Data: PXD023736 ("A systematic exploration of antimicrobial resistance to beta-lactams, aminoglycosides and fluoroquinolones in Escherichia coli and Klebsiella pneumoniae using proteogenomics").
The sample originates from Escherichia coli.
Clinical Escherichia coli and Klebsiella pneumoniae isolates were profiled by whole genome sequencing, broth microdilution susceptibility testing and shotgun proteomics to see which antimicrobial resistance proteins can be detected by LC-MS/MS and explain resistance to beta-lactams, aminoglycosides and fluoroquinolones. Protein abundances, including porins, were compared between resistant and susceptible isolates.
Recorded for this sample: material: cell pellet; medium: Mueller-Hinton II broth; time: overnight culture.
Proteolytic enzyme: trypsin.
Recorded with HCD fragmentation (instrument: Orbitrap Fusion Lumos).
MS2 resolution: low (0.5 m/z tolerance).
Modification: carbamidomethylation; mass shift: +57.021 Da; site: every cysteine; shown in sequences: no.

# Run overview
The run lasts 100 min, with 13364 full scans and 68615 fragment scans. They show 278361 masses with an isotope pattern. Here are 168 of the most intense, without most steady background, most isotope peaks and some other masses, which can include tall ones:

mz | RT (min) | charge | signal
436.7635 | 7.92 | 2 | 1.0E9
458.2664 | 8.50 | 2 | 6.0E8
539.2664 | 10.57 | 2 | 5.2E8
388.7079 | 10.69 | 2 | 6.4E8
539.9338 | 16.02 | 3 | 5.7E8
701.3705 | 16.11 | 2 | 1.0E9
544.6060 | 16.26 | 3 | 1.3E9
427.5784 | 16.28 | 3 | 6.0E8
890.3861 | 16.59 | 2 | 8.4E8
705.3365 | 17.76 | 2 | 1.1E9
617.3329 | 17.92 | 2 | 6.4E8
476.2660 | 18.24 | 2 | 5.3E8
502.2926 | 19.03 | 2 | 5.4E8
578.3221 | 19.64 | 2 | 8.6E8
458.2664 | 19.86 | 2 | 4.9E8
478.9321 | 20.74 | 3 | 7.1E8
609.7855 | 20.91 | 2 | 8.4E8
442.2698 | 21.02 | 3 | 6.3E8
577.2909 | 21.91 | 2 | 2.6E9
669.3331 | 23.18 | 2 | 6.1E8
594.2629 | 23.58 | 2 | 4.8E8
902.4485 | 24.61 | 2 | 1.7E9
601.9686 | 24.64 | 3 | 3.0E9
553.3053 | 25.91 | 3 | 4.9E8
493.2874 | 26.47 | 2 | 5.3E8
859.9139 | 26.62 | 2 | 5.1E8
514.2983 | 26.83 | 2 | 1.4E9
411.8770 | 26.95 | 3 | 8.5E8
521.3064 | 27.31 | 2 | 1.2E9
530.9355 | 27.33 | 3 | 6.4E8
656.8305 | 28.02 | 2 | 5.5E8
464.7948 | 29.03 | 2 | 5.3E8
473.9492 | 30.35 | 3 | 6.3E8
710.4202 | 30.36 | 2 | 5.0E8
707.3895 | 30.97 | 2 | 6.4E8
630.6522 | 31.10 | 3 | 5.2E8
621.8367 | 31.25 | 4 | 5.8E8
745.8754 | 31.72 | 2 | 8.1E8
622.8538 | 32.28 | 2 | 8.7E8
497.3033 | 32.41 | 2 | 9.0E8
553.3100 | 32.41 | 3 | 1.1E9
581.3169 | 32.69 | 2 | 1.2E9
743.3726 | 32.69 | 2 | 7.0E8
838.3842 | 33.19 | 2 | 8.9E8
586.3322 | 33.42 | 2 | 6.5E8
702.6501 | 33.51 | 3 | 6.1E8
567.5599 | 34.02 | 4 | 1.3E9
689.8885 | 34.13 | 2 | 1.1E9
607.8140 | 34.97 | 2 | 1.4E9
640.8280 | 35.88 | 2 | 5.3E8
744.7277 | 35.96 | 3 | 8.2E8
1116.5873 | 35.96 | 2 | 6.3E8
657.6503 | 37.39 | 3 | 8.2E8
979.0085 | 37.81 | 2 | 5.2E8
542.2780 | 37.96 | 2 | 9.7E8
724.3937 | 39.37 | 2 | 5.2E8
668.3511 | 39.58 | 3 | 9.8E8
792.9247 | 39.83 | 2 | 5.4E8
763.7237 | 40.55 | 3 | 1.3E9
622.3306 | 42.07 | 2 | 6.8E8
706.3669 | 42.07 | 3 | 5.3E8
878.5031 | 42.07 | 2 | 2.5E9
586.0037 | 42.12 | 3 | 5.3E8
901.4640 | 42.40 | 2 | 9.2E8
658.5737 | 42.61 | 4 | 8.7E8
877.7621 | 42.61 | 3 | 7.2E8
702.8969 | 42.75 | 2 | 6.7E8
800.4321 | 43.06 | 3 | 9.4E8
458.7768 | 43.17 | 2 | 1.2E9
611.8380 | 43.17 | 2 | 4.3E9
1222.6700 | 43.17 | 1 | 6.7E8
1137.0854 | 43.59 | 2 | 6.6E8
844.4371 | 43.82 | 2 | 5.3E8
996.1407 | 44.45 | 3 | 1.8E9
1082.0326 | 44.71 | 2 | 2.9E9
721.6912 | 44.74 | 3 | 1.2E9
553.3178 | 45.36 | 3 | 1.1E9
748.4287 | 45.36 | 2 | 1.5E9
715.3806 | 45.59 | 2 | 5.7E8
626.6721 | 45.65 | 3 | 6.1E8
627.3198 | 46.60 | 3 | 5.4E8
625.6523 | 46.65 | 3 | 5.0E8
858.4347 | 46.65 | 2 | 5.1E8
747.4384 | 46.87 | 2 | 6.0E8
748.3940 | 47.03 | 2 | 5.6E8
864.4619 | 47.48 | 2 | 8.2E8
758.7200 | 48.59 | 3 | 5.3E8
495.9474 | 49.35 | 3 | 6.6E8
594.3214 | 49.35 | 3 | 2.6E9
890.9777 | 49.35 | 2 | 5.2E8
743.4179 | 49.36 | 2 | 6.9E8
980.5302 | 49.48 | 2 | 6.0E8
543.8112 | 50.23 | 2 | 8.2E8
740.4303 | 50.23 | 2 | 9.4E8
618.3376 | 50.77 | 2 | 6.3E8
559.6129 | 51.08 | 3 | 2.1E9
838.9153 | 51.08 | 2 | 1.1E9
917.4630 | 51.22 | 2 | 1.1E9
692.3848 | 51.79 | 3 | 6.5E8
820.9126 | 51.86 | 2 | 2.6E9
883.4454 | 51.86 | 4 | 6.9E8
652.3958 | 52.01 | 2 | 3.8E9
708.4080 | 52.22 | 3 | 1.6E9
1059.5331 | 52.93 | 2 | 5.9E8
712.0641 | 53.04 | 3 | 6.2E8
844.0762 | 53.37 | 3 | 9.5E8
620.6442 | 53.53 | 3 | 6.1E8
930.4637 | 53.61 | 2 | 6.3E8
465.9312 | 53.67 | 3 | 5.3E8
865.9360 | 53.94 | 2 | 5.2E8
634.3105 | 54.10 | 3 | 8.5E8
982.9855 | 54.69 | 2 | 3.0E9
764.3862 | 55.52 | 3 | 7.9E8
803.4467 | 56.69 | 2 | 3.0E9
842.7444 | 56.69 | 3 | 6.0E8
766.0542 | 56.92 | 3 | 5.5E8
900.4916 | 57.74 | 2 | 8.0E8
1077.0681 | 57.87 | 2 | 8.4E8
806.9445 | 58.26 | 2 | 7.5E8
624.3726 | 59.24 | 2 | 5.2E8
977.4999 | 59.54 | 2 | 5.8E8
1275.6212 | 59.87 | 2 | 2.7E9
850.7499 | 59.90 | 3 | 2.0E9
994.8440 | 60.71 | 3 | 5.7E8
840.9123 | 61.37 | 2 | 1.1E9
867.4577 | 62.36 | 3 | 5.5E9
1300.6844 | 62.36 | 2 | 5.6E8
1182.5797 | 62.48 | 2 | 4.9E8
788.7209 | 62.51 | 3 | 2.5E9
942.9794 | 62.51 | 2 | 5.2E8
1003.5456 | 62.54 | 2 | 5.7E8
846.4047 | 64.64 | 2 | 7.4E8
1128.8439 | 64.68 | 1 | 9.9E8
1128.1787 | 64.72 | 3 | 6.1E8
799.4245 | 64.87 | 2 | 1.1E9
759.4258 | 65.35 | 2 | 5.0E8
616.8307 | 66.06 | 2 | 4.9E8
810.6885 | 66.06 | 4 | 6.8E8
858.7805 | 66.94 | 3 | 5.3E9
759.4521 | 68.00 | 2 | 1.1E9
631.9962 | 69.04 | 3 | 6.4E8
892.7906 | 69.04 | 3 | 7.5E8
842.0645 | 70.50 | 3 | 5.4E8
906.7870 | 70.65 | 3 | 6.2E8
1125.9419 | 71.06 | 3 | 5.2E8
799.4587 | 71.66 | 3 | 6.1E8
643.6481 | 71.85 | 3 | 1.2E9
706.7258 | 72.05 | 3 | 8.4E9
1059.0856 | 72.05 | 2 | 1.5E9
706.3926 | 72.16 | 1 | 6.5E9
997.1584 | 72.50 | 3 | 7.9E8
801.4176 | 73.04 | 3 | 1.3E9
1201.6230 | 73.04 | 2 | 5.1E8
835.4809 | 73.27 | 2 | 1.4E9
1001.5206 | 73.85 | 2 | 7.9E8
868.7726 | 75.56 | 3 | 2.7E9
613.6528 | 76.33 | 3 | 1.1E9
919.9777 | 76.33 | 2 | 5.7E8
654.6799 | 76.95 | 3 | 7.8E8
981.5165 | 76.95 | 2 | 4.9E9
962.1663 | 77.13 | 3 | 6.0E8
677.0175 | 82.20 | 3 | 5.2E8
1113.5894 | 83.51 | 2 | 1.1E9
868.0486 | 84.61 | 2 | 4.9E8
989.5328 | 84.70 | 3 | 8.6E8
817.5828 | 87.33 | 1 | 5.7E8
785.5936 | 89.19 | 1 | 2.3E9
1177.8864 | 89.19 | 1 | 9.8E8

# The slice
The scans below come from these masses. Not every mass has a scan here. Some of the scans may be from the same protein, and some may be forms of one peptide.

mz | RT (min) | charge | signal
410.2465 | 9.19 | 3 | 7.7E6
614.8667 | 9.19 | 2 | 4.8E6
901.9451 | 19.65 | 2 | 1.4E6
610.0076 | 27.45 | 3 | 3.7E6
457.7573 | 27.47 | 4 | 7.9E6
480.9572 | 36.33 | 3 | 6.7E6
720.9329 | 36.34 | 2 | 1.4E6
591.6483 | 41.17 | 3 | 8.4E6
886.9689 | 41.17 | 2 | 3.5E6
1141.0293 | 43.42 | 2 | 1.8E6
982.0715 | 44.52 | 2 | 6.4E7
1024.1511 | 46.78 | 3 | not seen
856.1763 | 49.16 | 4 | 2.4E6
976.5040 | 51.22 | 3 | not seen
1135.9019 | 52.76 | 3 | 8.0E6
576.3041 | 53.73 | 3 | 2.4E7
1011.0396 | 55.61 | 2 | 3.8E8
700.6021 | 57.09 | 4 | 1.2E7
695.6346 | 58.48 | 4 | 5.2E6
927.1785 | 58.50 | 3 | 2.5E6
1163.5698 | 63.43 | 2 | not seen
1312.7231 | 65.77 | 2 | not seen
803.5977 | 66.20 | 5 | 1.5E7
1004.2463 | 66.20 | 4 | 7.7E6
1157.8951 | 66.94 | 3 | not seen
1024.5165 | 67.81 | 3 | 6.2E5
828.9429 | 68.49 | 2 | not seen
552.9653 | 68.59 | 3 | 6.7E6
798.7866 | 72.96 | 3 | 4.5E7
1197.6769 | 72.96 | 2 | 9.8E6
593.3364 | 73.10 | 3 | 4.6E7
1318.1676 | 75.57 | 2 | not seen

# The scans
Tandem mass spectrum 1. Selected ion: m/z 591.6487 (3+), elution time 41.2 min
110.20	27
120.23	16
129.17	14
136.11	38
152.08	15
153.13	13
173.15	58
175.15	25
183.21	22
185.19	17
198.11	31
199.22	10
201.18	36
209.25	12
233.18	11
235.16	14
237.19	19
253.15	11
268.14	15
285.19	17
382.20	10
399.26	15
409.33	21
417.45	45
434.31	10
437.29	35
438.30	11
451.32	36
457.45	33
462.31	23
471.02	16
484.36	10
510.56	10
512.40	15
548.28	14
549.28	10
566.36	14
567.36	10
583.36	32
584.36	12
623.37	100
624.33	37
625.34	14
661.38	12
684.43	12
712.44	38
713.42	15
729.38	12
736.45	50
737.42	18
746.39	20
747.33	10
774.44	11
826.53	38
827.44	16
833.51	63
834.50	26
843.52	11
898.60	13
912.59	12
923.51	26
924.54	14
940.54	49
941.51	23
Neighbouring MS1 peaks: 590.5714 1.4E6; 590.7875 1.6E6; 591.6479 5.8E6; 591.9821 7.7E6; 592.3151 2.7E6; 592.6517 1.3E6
Explained peaks:
175.15 y(1) +R
451.32 y(3) +YL
566.36 y(4) +D
623.37 y(5) +G
736.45 y(6) +L
833.51 y(7) +P
417.45 y(7)^2
399.26 b(3) +LRE
512.40 b(4) +L
583.36 b(5) +A
712.44 b(6) +E
826.53 b(7) +N
940.54 b(8) +N
471.02 b(8)^2
434.31 y(3)-NH3
484.36 a(4)
684.43 a(6)
136.11 Y immonium
584.36 b(5) 13C
624.33 y(5) 13C
713.42 b(6) 13C
737.42 y(6) 13C
827.44 b(7) 13C
834.50 y(7) 13C
941.51 b(8) 13C
Possible peptides:
1. LRELAENNPLGDYLR, secure

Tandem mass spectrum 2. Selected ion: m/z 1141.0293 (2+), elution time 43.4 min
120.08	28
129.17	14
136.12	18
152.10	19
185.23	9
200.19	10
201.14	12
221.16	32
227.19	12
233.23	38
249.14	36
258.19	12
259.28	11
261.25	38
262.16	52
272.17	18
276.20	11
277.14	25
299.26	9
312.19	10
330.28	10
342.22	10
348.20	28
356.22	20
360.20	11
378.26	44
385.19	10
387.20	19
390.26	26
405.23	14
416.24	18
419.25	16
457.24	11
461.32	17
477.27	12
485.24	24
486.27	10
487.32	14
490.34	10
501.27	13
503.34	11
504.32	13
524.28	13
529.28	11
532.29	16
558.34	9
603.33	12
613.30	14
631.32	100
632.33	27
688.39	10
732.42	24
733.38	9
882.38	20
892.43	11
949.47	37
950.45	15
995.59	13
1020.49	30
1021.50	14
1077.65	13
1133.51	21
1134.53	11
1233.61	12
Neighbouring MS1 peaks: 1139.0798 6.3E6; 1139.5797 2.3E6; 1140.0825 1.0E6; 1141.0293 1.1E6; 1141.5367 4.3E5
Explained peaks:
276.20 y(2) +EK
405.23 y(3) +E
631.32 y(5) +PE
732.42 y(6) +T
892.43 y(7) +C
949.47 y(8) +G
1020.49 y(9) +A
1133.51 y(10) +L
261.25 b(2) +LF
390.26 b(3) +E
461.32 b(4) +A
532.29 b(5) +A
603.33 b(6) +A
129.17 y(1)-H2O
258.19 y(2)-H2O
387.20 y(3)-H2O
613.30 y(5)-H2O
233.23 a(2)
504.32 a(5)
120.08 F immonium
632.33 y(5) 13C
733.38 y(6) 13C
950.45 y(8) 13C
1021.50 y(9) 13C
1134.53 y(10) 13C
Possible peptides:
1. LFEAAAQCSGILAGCTPEEEK, secure

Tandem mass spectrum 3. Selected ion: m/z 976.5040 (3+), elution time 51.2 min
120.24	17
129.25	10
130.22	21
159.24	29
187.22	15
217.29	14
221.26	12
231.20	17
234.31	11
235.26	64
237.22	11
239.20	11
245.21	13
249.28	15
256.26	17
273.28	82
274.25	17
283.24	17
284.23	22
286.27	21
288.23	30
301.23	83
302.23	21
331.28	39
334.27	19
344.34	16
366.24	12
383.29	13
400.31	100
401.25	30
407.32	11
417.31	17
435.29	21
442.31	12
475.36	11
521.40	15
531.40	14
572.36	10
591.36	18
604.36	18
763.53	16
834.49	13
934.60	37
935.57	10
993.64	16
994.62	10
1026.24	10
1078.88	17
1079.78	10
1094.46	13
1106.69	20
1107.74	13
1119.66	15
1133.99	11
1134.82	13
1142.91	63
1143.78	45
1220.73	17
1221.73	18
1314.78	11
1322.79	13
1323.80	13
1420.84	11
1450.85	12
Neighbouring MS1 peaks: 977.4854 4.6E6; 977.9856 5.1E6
Explained peaks:
521.40 y(4)
763.53 y(6) +LE
993.64 y(8) +TE
1106.69 y(9) +I
1221.73 y(10) +D
1322.79 y(11) +T
1450.85 y(12) +K
1094.46 y(18)^2
1142.91 y(19)^2 +P
301.23 b(2) +NW
400.31 b(3) +V
531.40 b(4) +M
129.25 y(1)-H2O
130.22 y(1)-NH3
286.27 y(2)-NH3
283.24 b(2)-H2O
284.23 b(2)-NH3
383.29 b(3)-NH3
273.28 a(2)
120.24 F immonium
159.24 W immonium
401.25 b(3) 13C
994.62 y(8) 13C
1107.74 y(9) 13C
1323.80 y(11) 13C
Possible peptides:
1. NWVMIPHVTHFDKTDITELEAFRK, secure

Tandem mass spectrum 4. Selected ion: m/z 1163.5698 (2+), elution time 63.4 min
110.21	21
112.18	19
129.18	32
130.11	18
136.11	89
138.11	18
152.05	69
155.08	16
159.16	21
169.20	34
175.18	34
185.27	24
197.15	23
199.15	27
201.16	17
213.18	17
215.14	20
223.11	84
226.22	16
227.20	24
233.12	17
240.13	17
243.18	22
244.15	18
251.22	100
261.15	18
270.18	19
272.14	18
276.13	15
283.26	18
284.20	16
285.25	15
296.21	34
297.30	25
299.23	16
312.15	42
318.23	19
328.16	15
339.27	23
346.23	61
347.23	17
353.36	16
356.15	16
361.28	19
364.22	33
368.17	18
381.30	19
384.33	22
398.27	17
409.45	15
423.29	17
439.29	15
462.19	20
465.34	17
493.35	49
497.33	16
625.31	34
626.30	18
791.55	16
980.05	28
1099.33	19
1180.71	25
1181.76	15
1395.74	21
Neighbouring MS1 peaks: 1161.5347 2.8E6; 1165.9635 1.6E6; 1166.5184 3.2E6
Explained peaks:
175.18 y(1) +R
276.13 y(2) +T
462.19 y(3) +W
791.55 y(6) +SLE
1395.74 y(12)
251.22 b(2) +HL
364.22 b(3) +L
493.35 b(4) +E
233.12 b(2)-H2O
346.23 b(3)-H2O
223.11 a(2)
465.34 a(4)
159.16 W immonium
Possible peptides:
1. HLLEPVLEAMNACGSLEWTR, probable

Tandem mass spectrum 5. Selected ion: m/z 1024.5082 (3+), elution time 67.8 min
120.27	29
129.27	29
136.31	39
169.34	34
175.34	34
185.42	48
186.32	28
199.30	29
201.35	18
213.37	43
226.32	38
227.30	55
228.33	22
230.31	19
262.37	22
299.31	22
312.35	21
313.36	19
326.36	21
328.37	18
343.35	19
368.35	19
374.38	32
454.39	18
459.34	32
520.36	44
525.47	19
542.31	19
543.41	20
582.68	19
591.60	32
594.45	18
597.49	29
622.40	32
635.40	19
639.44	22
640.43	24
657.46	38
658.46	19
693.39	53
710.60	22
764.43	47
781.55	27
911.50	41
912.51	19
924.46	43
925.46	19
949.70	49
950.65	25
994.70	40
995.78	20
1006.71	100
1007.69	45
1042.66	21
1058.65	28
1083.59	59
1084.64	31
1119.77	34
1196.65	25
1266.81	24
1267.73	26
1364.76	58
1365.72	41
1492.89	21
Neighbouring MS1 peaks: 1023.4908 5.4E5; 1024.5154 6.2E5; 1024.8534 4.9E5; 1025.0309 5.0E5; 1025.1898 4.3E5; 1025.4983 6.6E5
Explained peaks:
175.34 y(1) +R
262.37 y(2) +S
520.36 y(4) +EE
635.40 y(5) +D
911.50 y(7) +YL
1083.59 y(9) +GD
542.31 y(9)^2
1196.65 y(10) +L
1267.73 y(11) +A
1364.76 y(12) +P
213.37 b(2) +VL
328.37 b(3) +D
543.41 b(5) +SK
657.46 b(6) +N
591.60 b(11)^2
525.47 b(5)-H2O
639.44 b(6)-H2O
640.43 b(6)-NH3
185.42 a(2)
1266.81 a(12)
136.31 Y immonium
658.46 b(6) 13C
912.51 y(7) 13C
1084.64 y(9) 13C
1365.72 y(12) 13C
Possible peptides:
1. VLDSKNPEVQALLNDAPALGDYLDEESR, secure

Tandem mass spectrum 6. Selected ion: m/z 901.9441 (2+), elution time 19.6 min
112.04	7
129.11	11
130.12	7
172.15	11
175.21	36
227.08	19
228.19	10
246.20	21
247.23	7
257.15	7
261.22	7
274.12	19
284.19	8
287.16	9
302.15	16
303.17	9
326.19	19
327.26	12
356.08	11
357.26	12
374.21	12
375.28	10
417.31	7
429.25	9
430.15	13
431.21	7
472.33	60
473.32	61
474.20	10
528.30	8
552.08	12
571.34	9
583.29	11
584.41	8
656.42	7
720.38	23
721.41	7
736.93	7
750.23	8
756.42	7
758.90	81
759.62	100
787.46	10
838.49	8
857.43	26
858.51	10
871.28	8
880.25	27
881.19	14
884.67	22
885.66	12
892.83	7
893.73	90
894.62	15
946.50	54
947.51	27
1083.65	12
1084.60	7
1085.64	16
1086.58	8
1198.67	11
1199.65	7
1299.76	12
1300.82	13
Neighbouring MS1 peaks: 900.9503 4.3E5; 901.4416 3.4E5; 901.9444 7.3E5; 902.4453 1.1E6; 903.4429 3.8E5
Explained peaks:
175.21 y(1) +R
274.12 y(2) +V
720.38 y(7)
946.50 y(9) +PE
552.08 y(10)^2 +R
758.90 y(14)^2
172.15 b(2) +NG
287.16 b(3) +D
374.21 b(4) +S
857.43 b(8)
429.25 b(8)^2
1083.65 b(10) +PE
257.15 y(2)-NH3
417.31 y(3)-NH3
473.32 y(4)-H2O
1085.64 y(10)-NH3
1198.67 y(11)-NH3
1299.76 y(12)-NH3
356.08 b(4)-H2O
357.26 b(4)-NH3
571.34 b(6)-NH3
756.42 b(15)-H2O^2
474.20 y(4)-H2O 13C
721.41 y(7) 13C
858.51 b(8) 13C
947.51 y(9) 13C
1086.58 y(10)-NH3 13C
1199.65 y(11)-NH3 13C
1300.82 y(12)-NH3 13C
Possible peptides:
1. NGDSLTLRPEGTAGCVR, secure

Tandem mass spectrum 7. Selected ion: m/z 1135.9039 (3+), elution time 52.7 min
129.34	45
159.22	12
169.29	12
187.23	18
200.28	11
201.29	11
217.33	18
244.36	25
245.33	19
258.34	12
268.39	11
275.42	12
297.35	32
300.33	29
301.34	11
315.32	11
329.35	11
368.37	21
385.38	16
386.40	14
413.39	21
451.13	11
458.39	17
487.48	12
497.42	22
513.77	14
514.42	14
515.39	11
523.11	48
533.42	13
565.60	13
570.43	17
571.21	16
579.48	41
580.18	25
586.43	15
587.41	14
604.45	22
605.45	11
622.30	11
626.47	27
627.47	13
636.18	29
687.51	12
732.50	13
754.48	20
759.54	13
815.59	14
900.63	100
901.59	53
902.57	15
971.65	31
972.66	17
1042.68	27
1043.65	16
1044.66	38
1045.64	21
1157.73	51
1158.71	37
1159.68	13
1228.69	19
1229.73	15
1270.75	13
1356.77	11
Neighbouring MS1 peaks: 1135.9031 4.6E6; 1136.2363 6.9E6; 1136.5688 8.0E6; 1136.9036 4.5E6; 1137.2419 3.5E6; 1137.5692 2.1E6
Explained peaks:
275.42 y(2) +KK
533.42 y(4) +EE
604.45 y(5) +A
732.50 y(6) +Q
900.63 y(8) +PA
971.65 y(9) +A
1042.68 y(10) +A
1228.69 y(12) +AD
1356.77 y(14) +GA
187.23 b(2) +VS
458.39 b(5) +VGD
586.43 b(6) +K
687.51 b(7) +T
487.48 b(10)^2 +QTG
1044.66 b(11) +A
523.11 b(11)^2
1270.75 b(13) +LI
636.18 b(13)^2
169.29 b(2)-H2O
159.22 a(2)
315.32 a(4)
258.34 a(3) or y(2)-NH3
579.48 b(12)^2 or y(11)^2
815.59 b(8) or y(17)^2
1157.73 y(11) or b(12)
605.45 y(5) 13C
901.59 y(8) 13C
972.66 y(9) 13C
1043.65 y(10) 13C
1045.64 b(11) 13C
1229.73 y(12) 13C
Possible peptides:
1. VSVGDKTQTGALIMIFDSADGAADAAPAQAEEKK, secure

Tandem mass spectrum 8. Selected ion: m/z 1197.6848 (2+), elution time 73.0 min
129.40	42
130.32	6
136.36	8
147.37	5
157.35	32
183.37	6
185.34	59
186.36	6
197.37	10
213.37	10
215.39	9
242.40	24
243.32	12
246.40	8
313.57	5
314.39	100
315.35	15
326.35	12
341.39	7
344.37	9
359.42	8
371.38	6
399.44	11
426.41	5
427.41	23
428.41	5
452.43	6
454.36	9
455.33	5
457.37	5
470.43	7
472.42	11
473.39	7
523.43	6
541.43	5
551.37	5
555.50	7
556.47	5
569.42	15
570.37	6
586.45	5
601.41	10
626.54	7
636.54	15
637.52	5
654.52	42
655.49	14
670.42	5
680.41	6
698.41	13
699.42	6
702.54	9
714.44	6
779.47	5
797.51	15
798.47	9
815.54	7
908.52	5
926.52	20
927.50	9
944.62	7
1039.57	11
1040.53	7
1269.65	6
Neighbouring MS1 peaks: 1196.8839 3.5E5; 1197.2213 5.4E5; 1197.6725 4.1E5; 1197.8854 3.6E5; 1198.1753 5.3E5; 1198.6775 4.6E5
Explained peaks:
147.37 y(1) +K
246.40 y(2) +V
359.42 y(3) +L
472.42 y(4) +I
601.41 y(5) +E
702.54 y(6) +T
815.54 y(7) +I
944.62 y(8) +E
185.34 b(2) +AI
314.39 b(3) +E
427.41 b(4) +I
555.50 b(5) +K
654.52 b(6) +V
129.40 y(1)-H2O
341.39 y(3)-H2O
454.36 y(4)-H2O
797.51 y(7)-H2O
636.54 b(6)-H2O
157.35 a(2)
399.44 a(4)
626.54 a(6)
428.41 b(4) 13C
655.49 b(6) 13C
798.47 y(7)-H2O 13C
Possible peptides:
1. AIEIKVPDIGADEVEITEILVK, probable

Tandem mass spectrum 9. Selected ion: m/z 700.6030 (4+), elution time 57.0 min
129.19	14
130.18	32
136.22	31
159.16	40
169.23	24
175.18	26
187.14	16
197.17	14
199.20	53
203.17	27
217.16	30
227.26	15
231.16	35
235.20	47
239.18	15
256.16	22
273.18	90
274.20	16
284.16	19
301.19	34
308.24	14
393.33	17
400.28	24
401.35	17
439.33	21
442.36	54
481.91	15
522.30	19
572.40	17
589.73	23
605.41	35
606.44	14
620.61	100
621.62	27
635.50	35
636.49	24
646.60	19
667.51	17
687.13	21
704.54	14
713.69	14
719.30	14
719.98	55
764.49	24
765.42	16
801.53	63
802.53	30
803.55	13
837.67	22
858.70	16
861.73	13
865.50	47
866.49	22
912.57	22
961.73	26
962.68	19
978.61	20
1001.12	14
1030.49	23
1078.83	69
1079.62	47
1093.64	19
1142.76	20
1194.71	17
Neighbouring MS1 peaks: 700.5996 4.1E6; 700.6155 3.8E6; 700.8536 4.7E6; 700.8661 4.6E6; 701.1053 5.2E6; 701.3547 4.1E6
Compared with scan 3, the neutral mass is about 128.11 Da lighter. Recurring here: that scan's b(2) and b(3). Shifted by that mass: scan 3's y(4) to 393.33 (y(3) here), y(6) to 635.50 (y(5) here), y(8) to 865.50 (y(7) here), y(9) to 978.61 (y(8) here), y(10) to 1093.64 (y(9) here).
Explained peaks:
175.18 y(1) +R
393.33 y(3) +AF
197.17 y(3)^2
522.30 y(4) +E
635.50 y(5) +L
764.49 y(6) +E
865.50 y(7) +T
978.61 y(8) +I
1093.64 y(9) +D
1194.71 y(10) +T
861.73 y(14)^2
961.73 y(16)^2 +VT
1030.49 y(17)^2 +H
687.13 y(17)^3
1078.83 y(18)^2 +P
301.19 b(2) +NW
400.28 b(3) +V
284.16 b(2)-NH3
273.18 a(2)
159.16 W immonium
866.49 y(7) 13C
Possible peptides:
1. NWVMIPHVTHFDKTDITELEAFR, secure

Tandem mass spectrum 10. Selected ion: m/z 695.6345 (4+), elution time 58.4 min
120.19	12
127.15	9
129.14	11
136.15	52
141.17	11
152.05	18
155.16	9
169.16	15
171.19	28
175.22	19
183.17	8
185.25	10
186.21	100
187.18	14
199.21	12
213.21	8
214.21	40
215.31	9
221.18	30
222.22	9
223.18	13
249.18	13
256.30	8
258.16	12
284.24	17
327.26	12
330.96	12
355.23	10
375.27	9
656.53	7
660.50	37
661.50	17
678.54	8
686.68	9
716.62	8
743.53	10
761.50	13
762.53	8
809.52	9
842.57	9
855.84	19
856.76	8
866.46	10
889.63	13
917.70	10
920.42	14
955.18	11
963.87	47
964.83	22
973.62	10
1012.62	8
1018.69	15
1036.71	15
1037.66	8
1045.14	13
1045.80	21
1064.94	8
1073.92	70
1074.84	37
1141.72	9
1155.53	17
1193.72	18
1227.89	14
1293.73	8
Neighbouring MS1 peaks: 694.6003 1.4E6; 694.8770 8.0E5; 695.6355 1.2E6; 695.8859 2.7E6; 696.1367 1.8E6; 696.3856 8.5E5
Explained peaks:
175.22 y(1) +R
660.50 y(5)
330.96 y(5)^2
761.50 y(6) +T
889.63 y(7) +Q
1018.69 y(8) +E
855.84 y(14)^2
920.42 y(15)^2 +E
963.87 y(16)^2 +S
1045.14 y(17)^2 +Y
1073.92 y(18)^2 +G
1155.53 y(19)^2 +Y
214.21 b(2) +NV
327.26 b(3) +L
743.53 y(6)-H2O
186.21 a(2)
120.19 F immonium
136.15 Y immonium
661.50 y(5) 13C
762.53 y(6) 13C
Possible peptides:
1. NVLGSYGYSEIRLPIVEQTPLFKR, secure

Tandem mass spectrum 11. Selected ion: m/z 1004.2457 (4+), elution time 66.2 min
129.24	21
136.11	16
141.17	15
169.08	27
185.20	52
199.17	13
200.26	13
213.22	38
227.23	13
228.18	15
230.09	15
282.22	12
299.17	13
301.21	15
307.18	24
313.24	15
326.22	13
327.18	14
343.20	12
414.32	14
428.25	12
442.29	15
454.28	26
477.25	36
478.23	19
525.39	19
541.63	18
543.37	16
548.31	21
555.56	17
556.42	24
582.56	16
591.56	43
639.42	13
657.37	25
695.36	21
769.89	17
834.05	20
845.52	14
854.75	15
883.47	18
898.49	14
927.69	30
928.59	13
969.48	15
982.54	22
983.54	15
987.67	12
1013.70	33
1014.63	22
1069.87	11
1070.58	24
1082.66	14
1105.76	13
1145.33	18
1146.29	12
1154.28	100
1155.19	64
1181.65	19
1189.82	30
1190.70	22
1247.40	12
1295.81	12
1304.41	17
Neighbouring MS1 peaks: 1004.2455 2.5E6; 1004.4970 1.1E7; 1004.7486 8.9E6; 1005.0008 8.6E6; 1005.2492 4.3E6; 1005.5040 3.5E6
Relative to scan 5, the neutral mass is about 942.45 Da heavier. The peaks in common include that scan's b(2), b(5), b(6) and b(11)^2. Moved by the same mass, divided by the ion's charge: scan 5's y(9)^2 to 1013.70 (y(17)^2 here).
Explained peaks:
307.18 y(2) +CK
477.25 y(4) +GL
548.31 y(5) +A
695.36 y(6) +F
927.69 y(15)^2
1013.70 y(17)^2 +GD
1069.87 y(18)^2 +L
1105.76 y(19)^2 +A
1154.28 y(20)^2 +P
1189.82 y(21)^2 +A
1247.40 y(22)^2 +D
1304.41 y(23)^2 +N
213.22 b(2) +VL
543.37 b(5) +DSK
657.37 b(6) +N
883.47 b(8) +PE
442.29 b(8)^2
982.54 b(9) +V
1181.65 b(11) +QA
591.56 b(11)^2
854.75 b(16)^2
525.39 b(5)-H2O
185.20 a(2)
136.11 Y immonium
983.54 b(9) 13C
Possible peptides:
1. VLDSKNPEVQALLNDAPALGDYLDEESREHFAGLCK, secure

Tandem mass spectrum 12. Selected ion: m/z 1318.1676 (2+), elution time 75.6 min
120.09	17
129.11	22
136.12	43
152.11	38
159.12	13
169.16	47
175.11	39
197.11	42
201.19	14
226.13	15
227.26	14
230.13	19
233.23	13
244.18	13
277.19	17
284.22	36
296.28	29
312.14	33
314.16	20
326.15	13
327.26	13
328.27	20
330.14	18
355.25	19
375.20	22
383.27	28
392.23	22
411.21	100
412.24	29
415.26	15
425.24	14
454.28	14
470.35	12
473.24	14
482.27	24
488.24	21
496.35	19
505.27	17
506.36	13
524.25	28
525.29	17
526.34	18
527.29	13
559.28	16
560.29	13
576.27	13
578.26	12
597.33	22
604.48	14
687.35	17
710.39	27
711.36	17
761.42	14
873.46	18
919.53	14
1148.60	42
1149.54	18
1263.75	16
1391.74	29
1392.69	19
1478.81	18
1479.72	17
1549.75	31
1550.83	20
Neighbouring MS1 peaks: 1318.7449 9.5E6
Explained peaks:
175.11 y(1) +R
375.20 y(3) +AE
488.24 y(4) +L
559.28 y(5) +A
761.42 y(7) +AM
919.53 y(9) +SA
1148.60 y(11) +TQ
1263.75 y(12) +D
1391.74 y(14) +GA
1478.81 y(15) +S
1549.75 y(16) +A
284.22 b(3) +ADP
383.27 b(4) +V
482.27 b(5) +V
597.33 b(6) +D
710.39 b(7) +I
873.46 b(8) +Y
470.35 y(4)-H2O
169.16 b(2)-H2O
159.12 a(2)
355.25 a(4)
454.28 a(5)
136.12 Y immonium
1149.54 y(11) 13C
1392.69 y(14) 13C
1479.72 y(15) 13C
1550.83 y(16) 13C
Possible peptides:
1. ADPVVDIYLVASGADTQSAAMALAER isolated at M+1, secure

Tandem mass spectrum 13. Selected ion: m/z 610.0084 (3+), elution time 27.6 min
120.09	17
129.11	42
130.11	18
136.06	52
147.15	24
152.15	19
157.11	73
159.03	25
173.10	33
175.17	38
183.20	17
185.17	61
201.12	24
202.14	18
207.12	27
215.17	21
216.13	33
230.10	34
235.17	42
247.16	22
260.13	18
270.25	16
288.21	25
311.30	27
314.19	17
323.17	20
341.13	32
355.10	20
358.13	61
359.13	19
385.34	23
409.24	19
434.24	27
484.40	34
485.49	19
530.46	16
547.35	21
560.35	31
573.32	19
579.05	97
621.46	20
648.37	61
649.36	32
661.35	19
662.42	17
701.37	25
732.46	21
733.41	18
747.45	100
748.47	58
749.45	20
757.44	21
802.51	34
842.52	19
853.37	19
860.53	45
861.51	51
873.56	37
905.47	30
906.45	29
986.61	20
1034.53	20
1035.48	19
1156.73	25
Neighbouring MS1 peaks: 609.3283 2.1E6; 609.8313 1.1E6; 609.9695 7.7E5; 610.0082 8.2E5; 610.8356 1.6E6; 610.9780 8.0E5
Explained peaks:
175.17 y(1) +R
484.40 y(4) +VLP
621.46 y(5) +H
311.30 y(5)^2
530.46 y(9)^2
1156.73 y(10) +P
579.05 y(10)^2
201.12 b(2) +EA
288.21 b(3) +S
157.11 y(1)-H2O
341.13 b(4)-H2O
173.10 a(2)
260.13 a(3)
385.34 y(3) or b(8)^2
Possible peptides:
1. EASAQGKPPLDIHVLPR, secure

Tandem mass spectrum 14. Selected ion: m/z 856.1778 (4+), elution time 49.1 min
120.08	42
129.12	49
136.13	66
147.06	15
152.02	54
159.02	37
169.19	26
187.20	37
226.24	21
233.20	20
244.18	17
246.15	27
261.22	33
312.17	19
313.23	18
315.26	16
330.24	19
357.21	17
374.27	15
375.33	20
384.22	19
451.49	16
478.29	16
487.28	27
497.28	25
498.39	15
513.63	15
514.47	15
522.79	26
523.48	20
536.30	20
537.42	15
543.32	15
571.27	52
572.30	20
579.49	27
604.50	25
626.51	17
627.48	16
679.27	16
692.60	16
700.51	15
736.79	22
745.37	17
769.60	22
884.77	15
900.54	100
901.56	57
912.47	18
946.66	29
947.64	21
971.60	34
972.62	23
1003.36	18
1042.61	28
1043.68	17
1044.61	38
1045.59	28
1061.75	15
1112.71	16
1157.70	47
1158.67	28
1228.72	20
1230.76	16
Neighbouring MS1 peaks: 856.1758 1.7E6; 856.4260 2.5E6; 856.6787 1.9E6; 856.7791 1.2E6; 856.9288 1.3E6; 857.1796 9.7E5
Compared with scan 7, the neutral mass is about 15.99 Da heavier. Shared peaks include that scan's b(10)^2, b(11), b(11)^2, y(5), y(8), y(9), y(10) and y(12).
Explained peaks:
147.06 y(1) +K
604.50 y(5)
900.54 y(8) +PAQ
971.60 y(9) +A
1042.61 y(10) +A
1228.72 y(12) +AD
946.66 y(19)^2
1003.36 y(20)^2 +I
187.20 b(2) +VS
487.28 b(10)^2
1044.61 b(11) +A
522.79 b(11)^2
129.12 y(1)-H2O
169.19 b(2)-H2O
315.26 a(4)
579.49 b(12)^2 or y(11)^2
1157.70 y(11) or b(12)
120.08 F immonium
901.56 y(8) 13C
972.62 y(9) 13C
1043.68 y(10) 13C
1045.59 b(11) 13C
Possible peptides:
1. VSVGDKTQTGALIM(ox)IFDSADGAADAAPAQAEEKK, secure

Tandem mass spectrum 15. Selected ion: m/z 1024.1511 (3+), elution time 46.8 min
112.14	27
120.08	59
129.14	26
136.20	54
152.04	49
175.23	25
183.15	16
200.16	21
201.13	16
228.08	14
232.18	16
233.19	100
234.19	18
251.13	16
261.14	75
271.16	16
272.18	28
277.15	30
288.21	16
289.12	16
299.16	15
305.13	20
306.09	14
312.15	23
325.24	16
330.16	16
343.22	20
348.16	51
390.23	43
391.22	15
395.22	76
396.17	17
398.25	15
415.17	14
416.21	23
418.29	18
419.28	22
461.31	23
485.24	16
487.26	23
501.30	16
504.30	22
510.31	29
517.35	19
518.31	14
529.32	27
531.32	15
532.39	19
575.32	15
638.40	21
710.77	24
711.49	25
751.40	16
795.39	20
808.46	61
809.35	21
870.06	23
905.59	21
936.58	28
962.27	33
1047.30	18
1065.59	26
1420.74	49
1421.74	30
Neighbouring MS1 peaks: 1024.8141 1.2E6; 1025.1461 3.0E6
Against scan 2, this peptide measures about 789.39 Da heavier. Shared peaks include scan 2's b(2), b(3), b(4) and b(5). Shifted by that mass: scan 2's y(2) to 1065.59 (y(9) here), y(5) to 1420.74 (y(12) here).
Explained peaks:
175.23 y(1) +R
232.18 y(2) +G
395.22 y(3) +Y
510.31 y(4) +D
638.40 y(5) +Q
751.40 y(6) +L
808.46 y(7) +G
936.58 y(8) +K
1065.59 y(9) +E
1420.74 y(12) +PEE
870.06 y(15)^2 +GCT
905.59 y(16)^2 +A
962.27 y(17)^2 +L
1047.30 y(19)^2 +GI
261.14 b(2) +LF
390.23 b(3) +E
461.31 b(4) +A
532.39 b(5) +A
233.19 a(2)
504.30 a(5)
120.08 F immonium
136.20 Y immonium
391.22 b(3) 13C
396.17 y(3) 13C
809.35 y(7) 13C
1421.74 y(12) 13C
Possible peptides:
1. LFEAAAQCSGILAGCTPEEEKGLQDYGR, secure

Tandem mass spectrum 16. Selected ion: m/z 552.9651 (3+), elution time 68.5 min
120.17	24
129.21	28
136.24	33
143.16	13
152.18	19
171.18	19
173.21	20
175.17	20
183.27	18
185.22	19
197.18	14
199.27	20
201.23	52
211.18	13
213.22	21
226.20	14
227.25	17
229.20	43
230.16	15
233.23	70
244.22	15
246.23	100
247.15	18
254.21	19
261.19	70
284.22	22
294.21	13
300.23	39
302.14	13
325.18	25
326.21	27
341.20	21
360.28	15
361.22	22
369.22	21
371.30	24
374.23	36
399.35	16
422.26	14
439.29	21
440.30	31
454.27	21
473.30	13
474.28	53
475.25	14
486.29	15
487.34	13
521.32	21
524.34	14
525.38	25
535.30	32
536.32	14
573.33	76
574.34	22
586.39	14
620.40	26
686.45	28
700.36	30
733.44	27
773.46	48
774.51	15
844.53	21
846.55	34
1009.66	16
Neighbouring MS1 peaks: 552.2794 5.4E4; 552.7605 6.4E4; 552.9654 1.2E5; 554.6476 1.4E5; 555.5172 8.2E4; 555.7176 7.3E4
Explained peaks:
175.17 y(1) +R
246.23 y(2) +A
361.22 y(3) +D
474.28 y(4) +L
573.33 y(5) +V
686.45 y(6) +L
773.46 y(7) +S
844.53 y(8) +A
229.20 b(2) +VE
300.23 b(3) +A
399.35 b(4) +V
700.36 b(7) +ADD
486.29 b(10)^2 +LAS
211.18 b(2)-H2O
201.23 a(2)
371.30 a(4)
475.25 y(4) 13C
574.34 y(5) 13C
774.51 y(7) 13C
Possible peptides:
1. VEAVADDLASLVLDAR, secure

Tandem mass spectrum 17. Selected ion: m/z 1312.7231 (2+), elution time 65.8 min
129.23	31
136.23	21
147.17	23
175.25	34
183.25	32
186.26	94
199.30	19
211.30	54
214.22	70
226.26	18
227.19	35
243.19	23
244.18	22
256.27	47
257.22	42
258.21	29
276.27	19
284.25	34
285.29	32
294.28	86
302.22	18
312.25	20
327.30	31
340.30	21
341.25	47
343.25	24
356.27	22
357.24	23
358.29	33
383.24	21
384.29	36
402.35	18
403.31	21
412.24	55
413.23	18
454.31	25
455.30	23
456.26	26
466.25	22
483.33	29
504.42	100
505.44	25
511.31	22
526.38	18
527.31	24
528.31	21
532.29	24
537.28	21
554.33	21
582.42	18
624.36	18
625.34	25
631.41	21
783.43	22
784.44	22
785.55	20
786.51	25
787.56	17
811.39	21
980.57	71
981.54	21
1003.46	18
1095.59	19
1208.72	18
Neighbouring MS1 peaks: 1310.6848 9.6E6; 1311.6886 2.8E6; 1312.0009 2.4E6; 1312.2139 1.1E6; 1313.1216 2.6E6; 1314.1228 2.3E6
Explained peaks:
147.17 y(1) +K
294.28 y(2) +F
504.42 y(4) +PL
214.22 b(2) +NV
327.30 b(3) +L
384.29 b(4) +G
129.23 y(1)-H2O
276.27 y(2)-H2O
454.31 b(5)-NH3
186.26 a(2)
356.27 a(4)
136.23 Y immonium
505.44 y(4) 13C
Possible peptides:
1. NVLGSYGYSEIRLPIVEQTPLFK isolated at M+1, uncertain

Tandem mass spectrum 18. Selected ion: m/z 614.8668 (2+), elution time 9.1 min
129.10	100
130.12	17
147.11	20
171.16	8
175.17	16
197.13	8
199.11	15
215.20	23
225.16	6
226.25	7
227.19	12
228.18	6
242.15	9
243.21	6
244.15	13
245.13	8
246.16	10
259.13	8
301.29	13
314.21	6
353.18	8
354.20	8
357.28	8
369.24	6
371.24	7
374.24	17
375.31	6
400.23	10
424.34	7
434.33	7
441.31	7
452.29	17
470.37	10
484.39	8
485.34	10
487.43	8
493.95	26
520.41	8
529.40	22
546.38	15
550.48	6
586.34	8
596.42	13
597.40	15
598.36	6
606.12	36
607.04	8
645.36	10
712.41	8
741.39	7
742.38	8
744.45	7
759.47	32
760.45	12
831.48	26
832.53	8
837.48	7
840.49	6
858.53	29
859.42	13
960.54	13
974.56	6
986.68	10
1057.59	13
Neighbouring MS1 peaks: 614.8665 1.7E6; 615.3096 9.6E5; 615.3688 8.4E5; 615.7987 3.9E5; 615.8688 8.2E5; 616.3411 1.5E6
Explained peaks:
147.11 y(1) +K
246.16 y(2) +V
374.24 y(3) +K
546.38 y(5) +GD
645.36 y(6) +V
759.47 y(7) +N
858.53 y(8) +V
986.68 y(9) +K
493.95 y(9)^2
550.48 y(10)^2 +L
371.24 b(3) +ELK
470.37 b(4) +V
129.10 y(1)-H2O
357.28 y(3)-NH3
314.21 y(6)-H2O^2
741.39 y(7)-H2O
742.38 y(7)-NH3
840.49 y(8)-H2O
225.16 b(2)-H2O
353.18 b(3)-H2O
354.20 b(3)-NH3
452.29 b(4)-H2O
837.48 b(8)-H2O
215.20 a(2)
712.41 a(7)
606.12 parent-H2O^2
375.31 y(3) 13C
760.45 y(7) 13C
859.42 y(8) 13C
Possible peptides:
1. ELKVNVGDKVK, secure

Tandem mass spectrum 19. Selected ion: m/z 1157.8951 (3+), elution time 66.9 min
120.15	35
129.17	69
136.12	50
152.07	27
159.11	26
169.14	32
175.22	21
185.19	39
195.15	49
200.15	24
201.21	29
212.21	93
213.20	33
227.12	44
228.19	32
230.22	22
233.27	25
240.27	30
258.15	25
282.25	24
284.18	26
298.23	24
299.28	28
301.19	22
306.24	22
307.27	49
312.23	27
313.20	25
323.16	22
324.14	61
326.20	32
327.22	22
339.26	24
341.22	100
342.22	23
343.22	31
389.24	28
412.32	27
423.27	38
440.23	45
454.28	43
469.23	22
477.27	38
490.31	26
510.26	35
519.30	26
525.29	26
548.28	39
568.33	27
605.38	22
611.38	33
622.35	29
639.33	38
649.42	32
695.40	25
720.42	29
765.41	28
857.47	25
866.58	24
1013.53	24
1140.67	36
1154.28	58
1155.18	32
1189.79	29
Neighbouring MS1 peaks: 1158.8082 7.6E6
Against scan 11, the neutral mass is about 542.29 Da lighter. The peaks in common include that scan's y(2), y(4), y(5), y(6), y(17)^2, y(20)^2 and y(21)^2. Moved by the same mass: scan 11's b(8) to 341.22 (b(3) here), b(9) to 440.23 (b(4) here), b(11) to 639.33 (b(6) here).
Explained peaks:
307.27 y(2) +CK
477.27 y(4) +GL
548.28 y(5) +A
695.40 y(6) +F
1013.53 y(17)^2
1154.28 y(20)^2 +PAL
1189.79 y(21)^2 +A
212.21 b(2) +NP
341.22 b(3) +E
440.23 b(4) +V
568.33 b(5) +Q
639.33 b(6) +A
490.31 b(9)^2 +LLN
129.17 y(1)-H2O
323.16 b(3)-H2O
324.14 b(3)-NH3
622.35 b(6)-NH3
120.15 F immonium
136.12 Y immonium
Possible peptides:
1. NPEVQALLNDAPALGDYLDEESREHFAGLCK, probable

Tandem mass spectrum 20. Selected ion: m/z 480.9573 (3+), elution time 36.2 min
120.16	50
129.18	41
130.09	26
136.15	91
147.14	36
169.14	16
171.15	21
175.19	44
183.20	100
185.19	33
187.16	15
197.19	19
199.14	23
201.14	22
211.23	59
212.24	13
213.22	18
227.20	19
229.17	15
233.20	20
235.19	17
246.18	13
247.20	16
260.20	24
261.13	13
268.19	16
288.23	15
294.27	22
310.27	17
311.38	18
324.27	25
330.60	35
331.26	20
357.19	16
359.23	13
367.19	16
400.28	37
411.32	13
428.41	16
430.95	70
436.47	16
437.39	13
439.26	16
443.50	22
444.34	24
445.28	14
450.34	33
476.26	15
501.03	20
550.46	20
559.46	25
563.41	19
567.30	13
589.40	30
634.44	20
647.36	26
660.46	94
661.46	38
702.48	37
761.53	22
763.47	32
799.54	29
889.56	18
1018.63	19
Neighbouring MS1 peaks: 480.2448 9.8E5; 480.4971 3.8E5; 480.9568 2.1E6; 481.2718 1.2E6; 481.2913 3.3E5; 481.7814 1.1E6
Against scan 10, the neutral mass is about 1338.66 Da lighter. Shared peaks include that scan's y(1), y(5), y(6), y(7) and y(8).
Explained peaks:
175.19 y(1) +R
450.34 y(3) +FK
563.41 y(4) +L
660.46 y(5) +P
761.53 y(6) +T
889.56 y(7) +Q
1018.63 y(8) +E
559.46 y(9)^2 +V
211.23 b(2) +LP
324.27 b(3) +I
436.47 y(7)-H2O^2
763.47 b(7)-H2O
430.95 b(8)-H2O^2
183.20 a(2)
120.16 F immonium
661.46 y(5) 13C
Possible peptides:
1. LPIVEQTPLFKR, secure

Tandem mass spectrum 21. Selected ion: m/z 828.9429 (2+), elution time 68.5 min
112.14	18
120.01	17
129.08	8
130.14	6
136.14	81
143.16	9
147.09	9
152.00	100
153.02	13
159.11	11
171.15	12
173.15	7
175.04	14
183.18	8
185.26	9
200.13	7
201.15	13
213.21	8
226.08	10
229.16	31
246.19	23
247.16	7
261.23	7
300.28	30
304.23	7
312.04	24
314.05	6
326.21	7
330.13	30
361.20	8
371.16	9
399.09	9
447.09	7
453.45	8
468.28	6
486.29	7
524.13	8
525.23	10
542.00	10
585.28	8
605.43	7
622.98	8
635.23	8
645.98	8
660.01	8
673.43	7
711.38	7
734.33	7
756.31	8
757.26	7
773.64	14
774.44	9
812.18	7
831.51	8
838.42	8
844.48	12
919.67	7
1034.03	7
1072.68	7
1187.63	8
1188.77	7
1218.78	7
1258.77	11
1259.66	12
The same neutral mass as scan 16, at another charge and at about the same time. Recurring here: scan 16's b(2), b(3), b(4), y(1), y(2), y(3), y(7) and y(8).
Explained peaks:
175.04 y(1) +R
246.19 y(2) +A
361.20 y(3) +D
773.64 y(7)
844.48 y(8) +A
1072.68 y(10) +DL
1187.63 y(11) +D
1258.77 y(12) +A
229.16 b(2) +VE
300.28 b(3) +A
399.09 b(4) +V
585.28 b(6) +AD
756.31 y(7)-NH3
201.15 a(2)
371.16 a(4)
774.44 y(7) 13C
1188.77 y(11) 13C
Possible peptides:
1. VEAVADDLASLVLDAR, secure

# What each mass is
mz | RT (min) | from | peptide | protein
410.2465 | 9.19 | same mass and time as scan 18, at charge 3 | ELKVNVGDKVK | aceF
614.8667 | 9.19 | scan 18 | ELKVNVGDKVK | aceF
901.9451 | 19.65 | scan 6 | NGDSLTLRPEGTAGCVR | hisS
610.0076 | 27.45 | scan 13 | EASAQGKPPLDIHVLPR | fdhE
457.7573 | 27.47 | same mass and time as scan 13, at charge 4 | EASAQGKPPLDIHVLPR | fdhE
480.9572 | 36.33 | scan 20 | LPIVEQTPLFKR | hisS
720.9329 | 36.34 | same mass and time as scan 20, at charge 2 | LPIVEQTPLFKR | hisS
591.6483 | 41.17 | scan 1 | LRELAENNPLGDYLR | fdhE
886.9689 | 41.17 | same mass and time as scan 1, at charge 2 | LRELAENNPLGDYLR | fdhE
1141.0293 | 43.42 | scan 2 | LFEAAAQCSGILAGCTPEEEK | ispB
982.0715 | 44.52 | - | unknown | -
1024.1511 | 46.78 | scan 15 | LFEAAAQCSGILAGCTPEEEKGLQDYGR | ispB
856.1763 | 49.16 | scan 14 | VSVGDKTQTGALIM(ox)IFDSADGAADAAPAQAEEKK | aceF
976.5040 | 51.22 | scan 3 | NWVMIPHVTHFDKTDITELEAFRK | aceF
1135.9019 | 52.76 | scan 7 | VSVGDKTQTGALIMIFDSADGAADAAPAQAEEKK | aceF
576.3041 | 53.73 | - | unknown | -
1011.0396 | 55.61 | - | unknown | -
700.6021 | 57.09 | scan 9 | NWVMIPHVTHFDKTDITELEAFR | aceF
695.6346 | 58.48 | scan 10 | NVLGSYGYSEIRLPIVEQTPLFKR | hisS
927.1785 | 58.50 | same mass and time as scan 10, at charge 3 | NVLGSYGYSEIRLPIVEQTPLFKR | hisS
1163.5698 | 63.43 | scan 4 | HLLEPVLEAMNACGSLEWTR | ispB
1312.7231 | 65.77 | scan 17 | NVLGSYGYSEIRLPIVEQTPLFK isolated at M+1 (uncertain) | hisS, if the peptide is right
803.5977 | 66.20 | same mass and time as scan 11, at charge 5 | VLDSKNPEVQALLNDAPALGDYLDEESREHFAGLCK | hisS
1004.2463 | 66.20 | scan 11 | VLDSKNPEVQALLNDAPALGDYLDEESREHFAGLCK | hisS
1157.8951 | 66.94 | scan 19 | NPEVQALLNDAPALGDYLDEESREHFAGLCK | hisS
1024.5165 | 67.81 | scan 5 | VLDSKNPEVQALLNDAPALGDYLDEESR | hisS
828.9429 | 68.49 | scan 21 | VEAVADDLASLVLDAR | fdhE
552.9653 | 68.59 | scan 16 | VEAVADDLASLVLDAR | fdhE
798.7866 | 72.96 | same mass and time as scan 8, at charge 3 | AIEIKVPDIGADEVEITEILVK | aceF
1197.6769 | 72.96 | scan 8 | AIEIKVPDIGADEVEITEILVK | aceF
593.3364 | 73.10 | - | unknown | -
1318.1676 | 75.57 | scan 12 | ADPVVDIYLVASGADTQSAAMALAER isolated at M+1 | hisS

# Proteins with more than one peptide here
- Scans 1, 13, 16 and 21: 3 peptides of Protein FdhE (fdhE, Q8X8B9). These scans cover residues 41-55, 83-99 and 273-288 of its 309 residues.
- Scans 2, 4 and 15: 3 peptides of Octaprenyl diphosphate synthase (ispB, P0AD57). These scans cover residues 174-201 and 266-285 of its 323 residues.
- Scans 3, 7, 8, 9, 14 and 18: 5 peptides of Dihydrolipoyllysine-residue acetyltransferase component of pyruvate dehydrogenase complex (aceF, P06959). These scans cover residues 2-23, 59-92, 260-270 and 419-442 of its 630 residues.
- Scans 5, 6, 10, 11, 12, 19 and 20: 7 peptides of Histidine--tRNA ligase (hisS, P60908). These scans cover residues 31-54, 74-90, 207-242 and 325-350 of its 424 residues. Scan 17 may belong here too.